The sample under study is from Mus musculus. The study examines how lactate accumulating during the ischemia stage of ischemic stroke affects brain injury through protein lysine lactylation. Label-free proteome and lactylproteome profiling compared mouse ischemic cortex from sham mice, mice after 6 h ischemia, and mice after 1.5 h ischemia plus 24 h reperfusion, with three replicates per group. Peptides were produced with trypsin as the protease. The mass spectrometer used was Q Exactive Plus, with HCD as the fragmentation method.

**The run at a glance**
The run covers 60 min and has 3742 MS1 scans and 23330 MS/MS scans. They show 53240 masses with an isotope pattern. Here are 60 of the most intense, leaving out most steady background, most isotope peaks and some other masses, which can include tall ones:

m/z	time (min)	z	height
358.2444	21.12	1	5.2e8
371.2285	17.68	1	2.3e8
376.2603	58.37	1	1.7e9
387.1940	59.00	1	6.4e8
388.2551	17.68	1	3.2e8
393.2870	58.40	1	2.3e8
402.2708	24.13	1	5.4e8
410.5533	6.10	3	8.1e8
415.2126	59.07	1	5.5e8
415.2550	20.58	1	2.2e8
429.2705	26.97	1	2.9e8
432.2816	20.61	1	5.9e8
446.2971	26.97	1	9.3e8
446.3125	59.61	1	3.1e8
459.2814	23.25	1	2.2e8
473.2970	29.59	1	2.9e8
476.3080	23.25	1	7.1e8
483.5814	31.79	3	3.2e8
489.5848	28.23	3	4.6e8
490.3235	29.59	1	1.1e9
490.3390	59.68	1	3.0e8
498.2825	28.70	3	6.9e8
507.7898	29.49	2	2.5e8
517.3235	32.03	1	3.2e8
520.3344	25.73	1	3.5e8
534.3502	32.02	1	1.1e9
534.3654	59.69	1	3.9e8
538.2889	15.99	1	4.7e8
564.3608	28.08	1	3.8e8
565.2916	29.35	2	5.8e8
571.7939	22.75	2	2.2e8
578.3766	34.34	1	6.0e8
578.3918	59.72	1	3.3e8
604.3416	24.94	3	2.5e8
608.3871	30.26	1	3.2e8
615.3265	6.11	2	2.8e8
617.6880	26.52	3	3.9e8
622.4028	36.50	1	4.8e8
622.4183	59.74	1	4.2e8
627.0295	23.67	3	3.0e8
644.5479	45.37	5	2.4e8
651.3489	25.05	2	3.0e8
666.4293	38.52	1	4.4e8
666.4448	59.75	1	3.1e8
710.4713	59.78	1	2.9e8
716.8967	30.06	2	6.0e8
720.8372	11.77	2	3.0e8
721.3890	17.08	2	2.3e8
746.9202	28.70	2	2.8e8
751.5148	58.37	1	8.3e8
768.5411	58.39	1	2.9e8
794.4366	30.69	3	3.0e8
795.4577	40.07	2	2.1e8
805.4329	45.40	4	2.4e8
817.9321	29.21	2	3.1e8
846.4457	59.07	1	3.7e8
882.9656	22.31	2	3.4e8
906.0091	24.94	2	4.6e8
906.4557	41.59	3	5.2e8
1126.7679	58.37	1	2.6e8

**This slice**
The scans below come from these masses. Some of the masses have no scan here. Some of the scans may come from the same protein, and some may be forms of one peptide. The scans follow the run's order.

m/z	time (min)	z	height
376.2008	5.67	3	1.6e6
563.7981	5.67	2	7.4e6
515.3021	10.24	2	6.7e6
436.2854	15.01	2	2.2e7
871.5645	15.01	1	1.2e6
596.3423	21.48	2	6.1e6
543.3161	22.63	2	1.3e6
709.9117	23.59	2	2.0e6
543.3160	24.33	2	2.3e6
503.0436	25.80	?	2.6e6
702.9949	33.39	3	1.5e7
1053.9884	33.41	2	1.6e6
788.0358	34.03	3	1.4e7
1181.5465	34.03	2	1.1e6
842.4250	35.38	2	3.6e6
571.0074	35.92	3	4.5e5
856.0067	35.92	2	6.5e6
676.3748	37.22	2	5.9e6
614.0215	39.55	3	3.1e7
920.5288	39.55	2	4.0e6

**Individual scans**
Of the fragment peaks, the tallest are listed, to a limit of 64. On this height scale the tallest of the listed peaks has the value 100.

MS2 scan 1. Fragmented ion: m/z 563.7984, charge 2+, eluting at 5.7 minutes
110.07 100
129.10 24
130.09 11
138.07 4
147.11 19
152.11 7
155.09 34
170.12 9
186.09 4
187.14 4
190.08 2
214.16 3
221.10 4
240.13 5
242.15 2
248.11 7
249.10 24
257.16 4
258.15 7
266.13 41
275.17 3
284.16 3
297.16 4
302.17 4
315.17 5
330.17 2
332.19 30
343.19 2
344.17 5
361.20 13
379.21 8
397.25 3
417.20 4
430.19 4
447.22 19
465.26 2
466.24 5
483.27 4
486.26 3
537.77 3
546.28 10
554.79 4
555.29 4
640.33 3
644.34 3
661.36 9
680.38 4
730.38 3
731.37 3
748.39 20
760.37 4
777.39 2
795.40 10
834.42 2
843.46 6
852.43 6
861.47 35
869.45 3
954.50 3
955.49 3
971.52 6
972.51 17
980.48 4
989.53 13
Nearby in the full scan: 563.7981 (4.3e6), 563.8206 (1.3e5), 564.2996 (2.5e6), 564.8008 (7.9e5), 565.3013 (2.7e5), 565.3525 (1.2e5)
Peak assignments: 147.11 [y1]; 275.17 [y2]; 332.19 [y3]; 447.22 [y4]; 661.36 [y5]; 748.39 [y6]; 861.47 [y7]; 989.53 [y8]; 266.13 [b2]; 379.21 [b3]; 466.24 [b4]; 680.38 [b5]; 795.40 [b6]; 852.43 [b7]; 980.48 [b8]; 129.10 [y1-H2O]; 130.09 [y1-NH3]; 257.16 [y2-H2O]; 258.15 [y2-NH3]; 315.17 [y3-NH3]; 430.19 [y4-NH3]; 730.38 [y6-H2O]; 843.46 [y7-H2O]; 971.52 [y8-H2O]; 972.51 [y8-NH3]; 486.26 [y8-H2O++]; 248.11 [b2-H2O]; 249.10 [b2-NH3]; 361.20 [b3-H2O]; 777.39 [b6-H2O]; 554.79 [prec-H2O++]; 555.29 [prec-NH3++]; 186.09 [internal GQ]; 214.16 [internal QL-CO]; 242.15 [internal QL]; 284.16 [internal SK[+86.0368]-H2O]; 302.17 [internal SK[+86.0368]]; 330.17 [internal K[+86.0368]D]; 417.20 [internal SK[+86.0368]D]; 110.07 [imm. H]
Best hit: HQLSK[+86.0368]DGQK
Estimated probability: 90%

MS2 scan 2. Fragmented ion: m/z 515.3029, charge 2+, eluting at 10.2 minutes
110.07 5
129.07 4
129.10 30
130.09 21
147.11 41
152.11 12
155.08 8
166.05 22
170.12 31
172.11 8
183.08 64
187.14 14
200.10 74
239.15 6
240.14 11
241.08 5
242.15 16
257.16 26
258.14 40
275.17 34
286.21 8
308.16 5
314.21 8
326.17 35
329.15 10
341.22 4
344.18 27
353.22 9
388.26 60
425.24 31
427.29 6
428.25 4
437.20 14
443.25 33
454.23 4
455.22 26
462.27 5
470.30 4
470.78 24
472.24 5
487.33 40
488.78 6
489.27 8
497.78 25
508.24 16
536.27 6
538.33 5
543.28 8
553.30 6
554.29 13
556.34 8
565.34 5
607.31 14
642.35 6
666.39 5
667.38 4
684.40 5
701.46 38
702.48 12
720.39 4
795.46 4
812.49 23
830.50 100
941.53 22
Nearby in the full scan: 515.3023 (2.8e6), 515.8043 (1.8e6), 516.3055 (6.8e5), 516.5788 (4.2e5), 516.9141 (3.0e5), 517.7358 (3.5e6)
Peak assignments: 147.11 [y1]; 275.17 [y2]; 388.26 [y3]; 487.33 [y4]; 701.46 [y5]; 830.50 [y6]; 200.10 [b2]; 329.15 [b3]; 543.28 [b4]; 642.35 [b5]; 129.10 [y1-H2O]; 130.09 [y1-NH3]; 257.16 [y2-H2O]; 258.14 [y2-NH3]; 470.30 [y4-NH3]; 812.49 [y6-H2O]; 941.53 [y7-NH3]; 470.78 [y7-H2O++]; 183.08 [b2-NH3]; 172.11 [a2]; 242.15 [internal LQ]; 286.21 [internal K[+86.0368]V-CO]; 314.21 [internal K[+86.0368]V]; 326.17 [internal EK[+86.0368]-H2O]; 341.22 [internal VLQ]; 344.18 [internal EK[+86.0368]]; 425.24 [internal EK[+86.0368]V-H2O]; 427.29 [internal K[+86.0368]VL]; 443.25 [internal EK[+86.0368]V]; 454.23 [internal QEK[+86.0368]-H2O]; 472.24 [internal QEK[+86.0368]]; 556.34 [internal EK[+86.0368]VL]
Best hit: AQEK[+86.0368]VLQK
Estimated probability: 90%

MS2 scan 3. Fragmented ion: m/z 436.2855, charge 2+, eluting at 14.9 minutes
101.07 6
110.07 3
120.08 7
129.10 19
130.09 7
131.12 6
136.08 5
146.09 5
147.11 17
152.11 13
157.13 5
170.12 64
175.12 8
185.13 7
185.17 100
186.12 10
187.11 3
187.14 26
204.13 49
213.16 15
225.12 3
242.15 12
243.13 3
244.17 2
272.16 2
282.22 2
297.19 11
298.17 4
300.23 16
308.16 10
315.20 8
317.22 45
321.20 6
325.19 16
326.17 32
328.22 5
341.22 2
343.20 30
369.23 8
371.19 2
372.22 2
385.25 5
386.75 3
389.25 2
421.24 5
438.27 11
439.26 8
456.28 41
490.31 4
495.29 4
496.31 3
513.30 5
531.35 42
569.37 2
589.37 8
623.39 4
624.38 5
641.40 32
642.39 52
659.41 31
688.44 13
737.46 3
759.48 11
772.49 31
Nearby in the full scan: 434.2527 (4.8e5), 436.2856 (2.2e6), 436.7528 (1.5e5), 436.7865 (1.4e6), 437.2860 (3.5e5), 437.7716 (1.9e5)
Peak assignments: 147.11 [y1]; 204.13 [y2]; 317.22 [y3]; 531.35 [y4]; 659.41 [y5]; 772.49 [y6]; 386.75 [y6++]; 213.16 [b2]; 341.22 [b3]; 129.10 [y1-H2O]; 130.09 [y1-NH3]; 186.12 [y2-H2O]; 187.11 [y2-NH3]; 642.39 [y5-NH3]; 185.17 [a2]; 242.15 [internal LQ]; 300.23 [internal K[+86.0368]L-CO]; 315.20 [internal QK[+86.0368]-CO]; 328.22 [internal K[+86.0368]L]; 343.20 [internal QK[+86.0368]]; 385.25 [internal K[+86.0368]LG]; 456.28 [internal LQK[+86.0368]]; 569.37 [internal LQK[+86.0368]L]; 101.07 [imm. Q]
Best hit: VLQK[+86.0368]LGK
Estimated probability: 90%

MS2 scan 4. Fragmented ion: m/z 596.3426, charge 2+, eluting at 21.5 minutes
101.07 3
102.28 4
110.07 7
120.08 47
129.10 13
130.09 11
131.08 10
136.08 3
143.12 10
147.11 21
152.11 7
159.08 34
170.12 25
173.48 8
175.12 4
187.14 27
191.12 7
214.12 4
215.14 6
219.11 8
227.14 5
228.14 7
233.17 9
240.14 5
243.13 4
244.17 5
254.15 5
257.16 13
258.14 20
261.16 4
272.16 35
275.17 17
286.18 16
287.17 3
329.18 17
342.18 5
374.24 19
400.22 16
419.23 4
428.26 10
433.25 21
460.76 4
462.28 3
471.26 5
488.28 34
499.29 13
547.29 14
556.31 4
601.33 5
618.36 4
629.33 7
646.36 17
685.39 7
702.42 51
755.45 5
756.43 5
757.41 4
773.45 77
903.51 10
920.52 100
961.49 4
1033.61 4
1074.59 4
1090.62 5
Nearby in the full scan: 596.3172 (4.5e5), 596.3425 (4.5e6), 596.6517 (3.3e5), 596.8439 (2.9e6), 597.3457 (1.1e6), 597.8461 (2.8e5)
Peak assignments: 147.11 [y1]; 275.17 [y2]; 374.24 [y3]; 488.28 [y4]; 702.42 [y5]; 773.45 [y6]; 920.52 [y7]; 460.76 [y7++]; 1033.61 [y8]; 159.08 [b2]; 272.16 [b3]; 419.23 [b4]; 129.10 [y1-H2O]; 130.09 [y1-NH3]; 257.16 [y2-H2O]; 258.14 [y2-NH3]; 471.26 [y4-NH3]; 685.39 [y5-NH3]; 756.43 [y6-NH3]; 254.15 [b3-H2O]; 131.08 [a2]; 244.17 [a3]; 191.12 [internal FA-CO]; 214.12 [internal NV]; 219.11 [internal FA]; 228.14 [internal VQ]; 233.17 [internal IF-CO]; 261.16 [internal IF]; 286.18 [internal AK[+86.0368]]; 329.18 [internal K[+86.0368]N]; 342.18 [internal NVQ]; 400.22 [internal AK[+86.0368]N]; 433.25 [internal FAK[+86.0368]]; 499.29 [internal AK[+86.0368]NV]; 547.29 [internal FAK[+86.0368]N]; 556.31 [internal K[+86.0368]NVQ]; 101.07 [imm. Q]; 120.08 [imm. F]
Best hit: TGIFAK[+86.0368]NVQK
Estimated probability: 90%

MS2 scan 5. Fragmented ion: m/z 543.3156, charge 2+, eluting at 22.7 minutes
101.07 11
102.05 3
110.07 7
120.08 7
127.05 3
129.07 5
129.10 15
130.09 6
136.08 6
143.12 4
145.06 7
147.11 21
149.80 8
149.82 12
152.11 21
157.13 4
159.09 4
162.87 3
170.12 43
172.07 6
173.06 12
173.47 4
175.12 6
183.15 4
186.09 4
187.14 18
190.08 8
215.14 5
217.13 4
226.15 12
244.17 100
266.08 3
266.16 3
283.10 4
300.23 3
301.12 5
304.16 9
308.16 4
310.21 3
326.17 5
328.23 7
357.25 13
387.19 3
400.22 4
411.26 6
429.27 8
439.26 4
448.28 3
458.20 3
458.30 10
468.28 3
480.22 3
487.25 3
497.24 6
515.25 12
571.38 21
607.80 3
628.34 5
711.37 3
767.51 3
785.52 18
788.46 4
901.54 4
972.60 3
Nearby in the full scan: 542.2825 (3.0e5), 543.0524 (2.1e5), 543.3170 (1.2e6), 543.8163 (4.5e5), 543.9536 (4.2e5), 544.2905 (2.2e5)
Peak assignments: 147.11 [y1]; 244.17 [y2]; 357.25 [y3]; 458.30 [y4]; 571.38 [y5]; 785.52 [y6]; 173.06 [b2]; 301.12 [b3]; 515.25 [b4]; 628.34 [b5]; 129.10 [y1-H2O]; 130.09 [y1-NH3]; 226.15 [y2-H2O]; 767.51 [y6-H2O]; 448.28 [y7-H2O++]; 283.10 [b3-H2O]; 497.24 [b4-H2O]; 711.37 [b6-H2O]; 145.06 [a2]; 487.25 [a4]; 186.09 [internal GQ]; 187.14 [internal LT-CO]; 215.14 [internal LT]; 300.23 [internal K[+86.0368]L-CO]; 328.23 [internal K[+86.0368]L]; 400.22 [internal GQK[+86.0368]]; 429.27 [internal K[+86.0368]LT]; 101.07 [imm. Q]
Best hit: DGQK[+86.0368]LTLPK
Estimated probability: 90%

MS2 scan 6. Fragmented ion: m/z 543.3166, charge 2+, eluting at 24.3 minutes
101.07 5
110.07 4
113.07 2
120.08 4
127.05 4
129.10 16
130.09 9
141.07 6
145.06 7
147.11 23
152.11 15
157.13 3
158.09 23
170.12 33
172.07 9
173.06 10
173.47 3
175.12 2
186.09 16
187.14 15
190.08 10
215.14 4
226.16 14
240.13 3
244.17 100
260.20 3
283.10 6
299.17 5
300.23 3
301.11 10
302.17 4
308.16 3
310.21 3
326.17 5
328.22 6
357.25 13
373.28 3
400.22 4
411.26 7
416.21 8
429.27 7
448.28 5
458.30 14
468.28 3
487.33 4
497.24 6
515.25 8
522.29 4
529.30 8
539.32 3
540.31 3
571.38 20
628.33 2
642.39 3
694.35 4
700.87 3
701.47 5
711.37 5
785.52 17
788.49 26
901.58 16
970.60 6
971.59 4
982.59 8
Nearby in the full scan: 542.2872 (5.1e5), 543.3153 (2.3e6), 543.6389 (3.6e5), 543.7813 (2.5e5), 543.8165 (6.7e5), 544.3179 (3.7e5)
Same precursor as scan 5, but 2 min later. Shared peaks include scan 5's b4, b5, y1, y2, y3, y4, y5 and y6.
Peak assignments: 147.11 [y1]; 244.17 [y2]; 357.25 [y3]; 458.30 [y4]; 571.38 [y5]; 785.52 [y6]; 970.60 [y8]; 173.06 [b2]; 301.11 [b3]; 515.25 [b4]; 628.33 [b5]; 129.10 [y1-H2O]; 130.09 [y1-NH3]; 226.16 [y2-H2O]; 448.28 [y7-H2O++]; 283.10 [b3-H2O]; 497.24 [b4-H2O]; 711.37 [b6-H2O]; 145.06 [a2]; 158.09 [internal GQ-CO]; 186.09 [internal GQ]; 187.14 [internal LT-CO]; 215.14 [internal LT]; 300.23 [internal K[+86.0368]L-CO]; 328.22 [internal K[+86.0368]L]; 400.22 [internal GQK[+86.0368]]; 411.26 [internal K[+86.0368]LT-H2O]; 429.27 [internal K[+86.0368]LT]; 101.07 [imm. Q]
Best hit: DGQK[+86.0368]LTLPK
Estimated probability: 90%

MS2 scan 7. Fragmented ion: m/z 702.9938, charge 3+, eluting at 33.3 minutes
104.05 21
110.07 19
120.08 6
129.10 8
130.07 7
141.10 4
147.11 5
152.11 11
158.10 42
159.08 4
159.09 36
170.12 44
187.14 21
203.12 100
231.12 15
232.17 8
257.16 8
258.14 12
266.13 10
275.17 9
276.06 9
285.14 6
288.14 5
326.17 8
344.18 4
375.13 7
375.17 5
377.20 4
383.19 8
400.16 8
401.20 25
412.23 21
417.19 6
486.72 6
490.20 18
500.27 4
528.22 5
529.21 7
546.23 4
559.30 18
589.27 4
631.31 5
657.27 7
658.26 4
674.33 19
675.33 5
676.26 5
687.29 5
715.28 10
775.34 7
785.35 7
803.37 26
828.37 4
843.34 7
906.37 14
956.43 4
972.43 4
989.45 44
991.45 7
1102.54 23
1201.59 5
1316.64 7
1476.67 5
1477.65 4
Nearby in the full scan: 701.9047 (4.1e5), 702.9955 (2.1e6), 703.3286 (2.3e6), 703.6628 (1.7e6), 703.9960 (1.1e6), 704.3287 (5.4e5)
Peak assignments: 147.11 [y1]; 275.17 [y2]; 412.23 [y3]; 559.30 [y4]; 674.33 [y5]; 803.37 [y6]; 989.45 [y7]; 1102.54 [y8]; 1201.59 [y9]; 1316.64 [y10]; 1476.67 [y11]; 231.12 [b2]; 288.14 [b3]; 417.19 [b4]; 631.31 [b5]; 906.37 [b7]; 129.10 [y1-H2O]; 257.16 [y2-H2O]; 258.14 [y2-NH3]; 972.43 [y7-NH3]; 486.72 [y7-NH3++]; 203.12 [a2]; 266.13 [internal HQ]; 276.06 [internal C[+57.0215]D]; 285.14 [internal FH]; 326.17 [internal EK[+86.0368]-H2O]; 344.18 [internal EK[+86.0368]]; 375.17 [internal K[+86.0368]C[+57.0215]]; 383.19 [internal GEK[+86.0368]-H2O]; 400.16 [internal DFH]; 401.20 [internal GEK[+86.0368]]; 490.20 [internal K[+86.0368]C[+57.0215]D]; 500.27 [internal VGEK[+86.0368]]; 528.22 [internal DFHQ]; 529.21 [internal EDFH]; 589.27 [internal K[+86.0368]C[+57.0215]DV]; 104.05 [imm. M]; 110.07 [imm. H]; 120.08 [imm. F]; 159.09 [imm. W]
Best hit: MVGEK[+86.0368]C[+57.0215]DVLWEDFHQK
Estimated probability: 90%

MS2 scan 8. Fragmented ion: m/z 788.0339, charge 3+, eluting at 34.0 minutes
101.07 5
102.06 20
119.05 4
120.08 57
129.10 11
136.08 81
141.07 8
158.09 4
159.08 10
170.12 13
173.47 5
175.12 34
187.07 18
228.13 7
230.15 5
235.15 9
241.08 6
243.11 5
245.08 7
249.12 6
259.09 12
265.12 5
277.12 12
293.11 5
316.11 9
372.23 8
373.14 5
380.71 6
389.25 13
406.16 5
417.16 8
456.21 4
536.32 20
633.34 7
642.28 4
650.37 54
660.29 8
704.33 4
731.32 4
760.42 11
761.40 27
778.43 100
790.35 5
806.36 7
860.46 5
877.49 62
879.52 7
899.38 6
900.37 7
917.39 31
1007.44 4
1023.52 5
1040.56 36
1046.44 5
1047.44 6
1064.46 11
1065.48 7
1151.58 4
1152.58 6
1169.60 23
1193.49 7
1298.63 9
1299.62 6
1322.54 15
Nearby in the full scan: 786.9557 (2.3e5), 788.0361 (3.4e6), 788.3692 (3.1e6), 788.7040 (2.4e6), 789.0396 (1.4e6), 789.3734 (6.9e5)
Peak assignments: 175.12 [y1]; 389.25 [y2]; 536.32 [y3]; 650.37 [y4]; 778.43 [y5]; 877.49 [y6]; 1040.56 [y7]; 1169.60 [y8]; 1298.63 [y9]; 187.07 [b2]; 316.11 [b3]; 417.16 [b4]; 660.29 [b6]; 917.39 [b8]; 1064.46 [b9]; 1193.49 [b10]; 1322.54 [b11]; 158.09 [y1-NH3]; 372.23 [y2-NH3]; 633.34 [y4-NH3]; 761.40 [y5-NH3]; 860.46 [y6-NH3]; 1023.52 [y7-NH3]; 1151.58 [y8-H2O]; 1152.58 [y8-NH3]; 642.28 [b6-H2O]; 899.38 [b8-H2O]; 900.37 [b8-NH3]; 1046.44 [b9-H2O]; 1047.44 [b9-NH3]; 159.08 [a2]; 228.13 [internal VQ]; 230.15 [internal TK]; 241.08 [internal EE-H2O]; 243.11 [internal QN]; 245.08 [internal DE]; 249.12 [internal FE-CO]; 259.09 [internal EE]; 265.12 [internal EY-CO]; 277.12 [internal FE]; 293.11 [internal EY]; 373.14 [internal DEQ]; 406.16 [internal FEE]; 101.07 [imm. Q]; 102.06 [imm. E]; 120.08 [imm. F]; 136.08 [imm. Y]
Best hit: ADETKDEQFEEYVQNFK[+86.0368]R
Estimated probability: 90%

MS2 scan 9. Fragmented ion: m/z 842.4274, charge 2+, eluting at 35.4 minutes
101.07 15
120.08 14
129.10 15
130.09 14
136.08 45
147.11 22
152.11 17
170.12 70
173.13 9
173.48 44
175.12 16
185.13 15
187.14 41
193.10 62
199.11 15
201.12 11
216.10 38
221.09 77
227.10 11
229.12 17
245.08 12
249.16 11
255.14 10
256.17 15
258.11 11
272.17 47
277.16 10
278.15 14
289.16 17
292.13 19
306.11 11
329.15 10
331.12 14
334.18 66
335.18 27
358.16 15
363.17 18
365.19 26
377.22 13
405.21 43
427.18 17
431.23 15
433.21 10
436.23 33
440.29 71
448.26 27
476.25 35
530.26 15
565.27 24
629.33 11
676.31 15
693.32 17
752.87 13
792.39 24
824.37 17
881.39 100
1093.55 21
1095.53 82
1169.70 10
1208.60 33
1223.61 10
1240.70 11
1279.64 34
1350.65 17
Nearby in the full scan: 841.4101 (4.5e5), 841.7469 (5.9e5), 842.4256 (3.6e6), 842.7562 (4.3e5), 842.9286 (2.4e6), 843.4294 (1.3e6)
Peak assignments: 147.11 [y1]; 278.15 [y2]; 365.19 [y3]; 436.23 [y4]; 565.27 [y5]; 693.32 [y6]; 824.37 [y7]; 881.39 [y8]; 1095.53 [y9]; 1208.60 [y10]; 1279.64 [y11]; 221.09 [b2]; 334.18 [b3]; 405.21 [b4]; 476.25 [b5]; 129.10 [y1-H2O]; 130.09 [y1-NH3]; 676.31 [y6-NH3]; 193.10 [a2]; 377.22 [a4]; 448.26 [a5]; 185.13 [internal LA]; 249.16 [internal YL-CO]; 256.17 [internal LAA]; 258.11 [internal QE]; 277.16 [internal YL]; 329.15 [internal QEA]; 101.07 [imm. Q]; 136.08 [imm. Y]
Best hit: GYLAAIK[+86.0368]GMQEASMK
Estimated probability: 90%

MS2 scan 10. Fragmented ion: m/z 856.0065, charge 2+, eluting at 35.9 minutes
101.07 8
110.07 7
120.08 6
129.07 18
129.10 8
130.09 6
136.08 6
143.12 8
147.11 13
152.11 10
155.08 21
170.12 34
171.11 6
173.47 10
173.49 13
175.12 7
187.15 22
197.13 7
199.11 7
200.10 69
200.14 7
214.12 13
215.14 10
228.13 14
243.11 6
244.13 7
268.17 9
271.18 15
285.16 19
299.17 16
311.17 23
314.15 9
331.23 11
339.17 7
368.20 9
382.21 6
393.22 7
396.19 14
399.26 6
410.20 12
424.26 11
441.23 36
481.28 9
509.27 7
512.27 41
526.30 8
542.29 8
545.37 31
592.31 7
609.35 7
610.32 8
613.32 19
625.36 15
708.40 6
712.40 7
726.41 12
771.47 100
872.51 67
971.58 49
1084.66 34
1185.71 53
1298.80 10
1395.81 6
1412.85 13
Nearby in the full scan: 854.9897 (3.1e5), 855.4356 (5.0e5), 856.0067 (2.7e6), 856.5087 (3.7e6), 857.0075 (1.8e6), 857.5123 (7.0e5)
Peak assignments: 147.11 [y1]; 331.23 [y3]; 545.37 [y4]; 771.47 [y6]; 872.51 [y7]; 971.58 [y8]; 1084.66 [y9]; 1185.71 [y10]; 1298.80 [y11]; 1412.85 [y12]; 129.07 [b2]; 200.10 [b3]; 299.17 [b4]; 526.30 [b6]; 726.41 [b14++]; 129.10 [y1-H2O]; 130.09 [y1-NH3]; 1395.81 [y12-NH3]; 396.19 [b5-NH3]; 509.27 [b6-NH3]; 610.32 [b7-NH3]; 101.07 [a2]; 271.18 [a4]; 143.12 [internal AV-CO]; 171.11 [internal AV]; 187.15 [internal LT-CO]; 197.13 [internal LT-H2O]; 199.11 [internal TP]; 200.14 [internal NL-CO]; 214.12 [internal VN]; 215.14 [internal LT]; 228.13 [internal NL]; 285.16 [internal AVN]; 441.23 [internal PEK[+86.0368]]; 512.27 [internal PEK[+86.0368]A]; 542.29 [internal TPEK[+86.0368]]
Best hit: GAAVNLTLVTPEK[+86.0368]AIK
Estimated probability: 90%

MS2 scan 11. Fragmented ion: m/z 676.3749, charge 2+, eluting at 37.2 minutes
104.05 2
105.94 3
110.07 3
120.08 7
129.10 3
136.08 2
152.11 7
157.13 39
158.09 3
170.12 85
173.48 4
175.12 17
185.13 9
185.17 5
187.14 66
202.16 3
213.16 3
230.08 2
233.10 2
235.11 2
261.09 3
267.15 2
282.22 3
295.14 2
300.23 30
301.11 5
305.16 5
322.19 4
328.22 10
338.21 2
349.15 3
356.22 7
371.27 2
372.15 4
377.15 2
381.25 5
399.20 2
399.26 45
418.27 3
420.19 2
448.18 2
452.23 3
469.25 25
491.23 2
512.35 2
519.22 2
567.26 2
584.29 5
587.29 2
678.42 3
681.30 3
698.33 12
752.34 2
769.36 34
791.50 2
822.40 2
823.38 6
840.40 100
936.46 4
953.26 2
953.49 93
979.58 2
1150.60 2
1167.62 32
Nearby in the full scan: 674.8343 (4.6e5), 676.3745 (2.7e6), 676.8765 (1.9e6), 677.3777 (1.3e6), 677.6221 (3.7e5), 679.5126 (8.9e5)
Peak assignments: 175.12 [y1]; 322.19 [y2]; 469.25 [y3]; 584.29 [y4]; 698.33 [y5]; 769.36 [y6]; 840.40 [y7]; 953.49 [y8]; 1167.62 [y9]; 185.13 [b2]; 399.26 [b3]; 512.35 [b4]; 158.09 [y1-NH3]; 452.23 [y3-NH3]; 567.26 [y4-NH3]; 681.30 [y5-NH3]; 752.34 [y6-NH3]; 822.40 [y7-H2O]; 823.38 [y7-NH3]; 936.46 [y8-NH3]; 381.25 [b3-H2O]; 157.13 [a2]; 371.27 [a3]; 230.08 [internal ND]; 267.15 [internal FF-CO]; 295.14 [internal FF]; 300.23 [internal IK[+86.0368]-CO]; 301.11 [internal AND]; 328.22 [internal IK[+86.0368]]; 372.15 [internal AAND]; 377.15 [internal NDF]; 448.18 [internal ANDF]; 120.08 [imm. F]
Best hit: AIK[+86.0368]LAANDFFR
Estimated probability: 90%

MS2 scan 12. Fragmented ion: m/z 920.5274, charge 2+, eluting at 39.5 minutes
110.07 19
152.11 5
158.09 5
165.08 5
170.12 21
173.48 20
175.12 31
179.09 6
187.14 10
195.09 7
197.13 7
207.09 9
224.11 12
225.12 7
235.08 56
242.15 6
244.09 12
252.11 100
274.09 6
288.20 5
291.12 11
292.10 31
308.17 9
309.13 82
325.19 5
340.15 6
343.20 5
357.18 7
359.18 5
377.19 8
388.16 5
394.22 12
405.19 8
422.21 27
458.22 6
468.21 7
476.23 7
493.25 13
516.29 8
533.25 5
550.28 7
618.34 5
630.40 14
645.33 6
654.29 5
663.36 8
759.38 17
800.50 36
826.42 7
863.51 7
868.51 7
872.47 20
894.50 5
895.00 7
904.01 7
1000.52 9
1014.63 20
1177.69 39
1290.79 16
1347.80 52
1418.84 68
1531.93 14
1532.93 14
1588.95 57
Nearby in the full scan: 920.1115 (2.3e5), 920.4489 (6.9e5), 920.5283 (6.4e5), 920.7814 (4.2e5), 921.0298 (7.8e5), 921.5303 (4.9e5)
Peak assignments: 175.12 [y1]; 288.20 [y2]; 630.40 [y6]; 800.50 [y8]; 1014.63 [y9]; 1177.69 [y10]; 1290.79 [y11]; 1347.80 [y12]; 1418.84 [y13]; 1531.93 [y14]; 1588.95 [y15]; 863.51 [y16++]; 252.11 [b2]; 309.13 [b3]; 422.21 [b4]; 493.25 [b5]; 550.28 [b6]; 663.36 [b7]; 826.42 [b8]; 158.09 [y1-NH3]; 235.08 [b2-NH3]; 291.12 [b3-H2O]; 292.10 [b3-NH3]; 405.19 [b4-NH3]; 476.23 [b5-NH3]; 533.25 [b6-NH3]; 224.11 [a2]; 394.22 [a4]; 195.09 [internal HG]; 242.15 [internal GIA]; 308.17 [internal HGI]; 343.20 [internal LGAT]; 110.07 [imm. H]; 1532.93 [y14 isotope]
Best hit: NHGIAGLYK[+86.0368]GLGATLLR
Estimated probability: 90%

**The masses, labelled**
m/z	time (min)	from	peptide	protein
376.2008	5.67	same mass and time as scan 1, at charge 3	HQLSK[+86.0368]DGQK	Slc25a22
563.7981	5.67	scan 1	HQLSK[+86.0368]DGQK	Slc25a22
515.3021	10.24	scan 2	AQEK[+86.0368]VLQK	Amph (or a close relative)
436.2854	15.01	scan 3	VLQK[+86.0368]LGK	Amph (or a close relative)
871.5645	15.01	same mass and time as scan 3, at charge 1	VLQK[+86.0368]LGK	Amph (or a close relative)
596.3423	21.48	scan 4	TGIFAK[+86.0368]NVQK	Amph
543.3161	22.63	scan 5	DGQK[+86.0368]LTLPK	Slc25a22
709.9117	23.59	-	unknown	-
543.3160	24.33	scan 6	DGQK[+86.0368]LTLPK	Slc25a22
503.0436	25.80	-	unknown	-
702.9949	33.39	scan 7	MVGEK[+86.0368]C[+57.0215]DVLWEDFHQK	Amph
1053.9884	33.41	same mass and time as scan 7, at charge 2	MVGEK[+86.0368]C[+57.0215]DVLWEDFHQK	Amph
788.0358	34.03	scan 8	ADETKDEQFEEYVQNFK[+86.0368]R	Amph
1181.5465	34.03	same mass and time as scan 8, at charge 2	ADETKDEQFEEYVQNFK[+86.0368]R	Amph
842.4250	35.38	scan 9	GYLAAIK[+86.0368]GMQEASMK	Amph
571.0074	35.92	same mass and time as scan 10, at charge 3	GAAVNLTLVTPEK[+86.0368]AIK	Slc25a22 (or a close relative)
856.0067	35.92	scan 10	GAAVNLTLVTPEK[+86.0368]AIK	Slc25a22 (or a close relative)
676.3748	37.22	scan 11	AIK[+86.0368]LAANDFFR	Slc25a22
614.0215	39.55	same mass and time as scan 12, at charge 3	NHGIAGLYK[+86.0368]GLGATLLR	Slc25a22
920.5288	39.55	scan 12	NHGIAGLYK[+86.0368]GLGATLLR	Slc25a22

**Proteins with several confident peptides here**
- Scans 1, 5, 6, 10, 11 and 12: 5 peptides of Mitochondrial glutamate carrier 1 (Slc25a22, Q9D6M3). These scans cover residues 68-105 and 180-196 of its 323 residues. 1 of the peptides could also come from a close relative.
- Scans 2, 3, 4, 7, 8 and 9: 6 peptides of Amphiphysin (Amph, Q7TQF7). These scans cover residues 6-15, 20-48, 62-76 and 97-112 of its 686 residues. 2 of the peptides could also come from a close relative.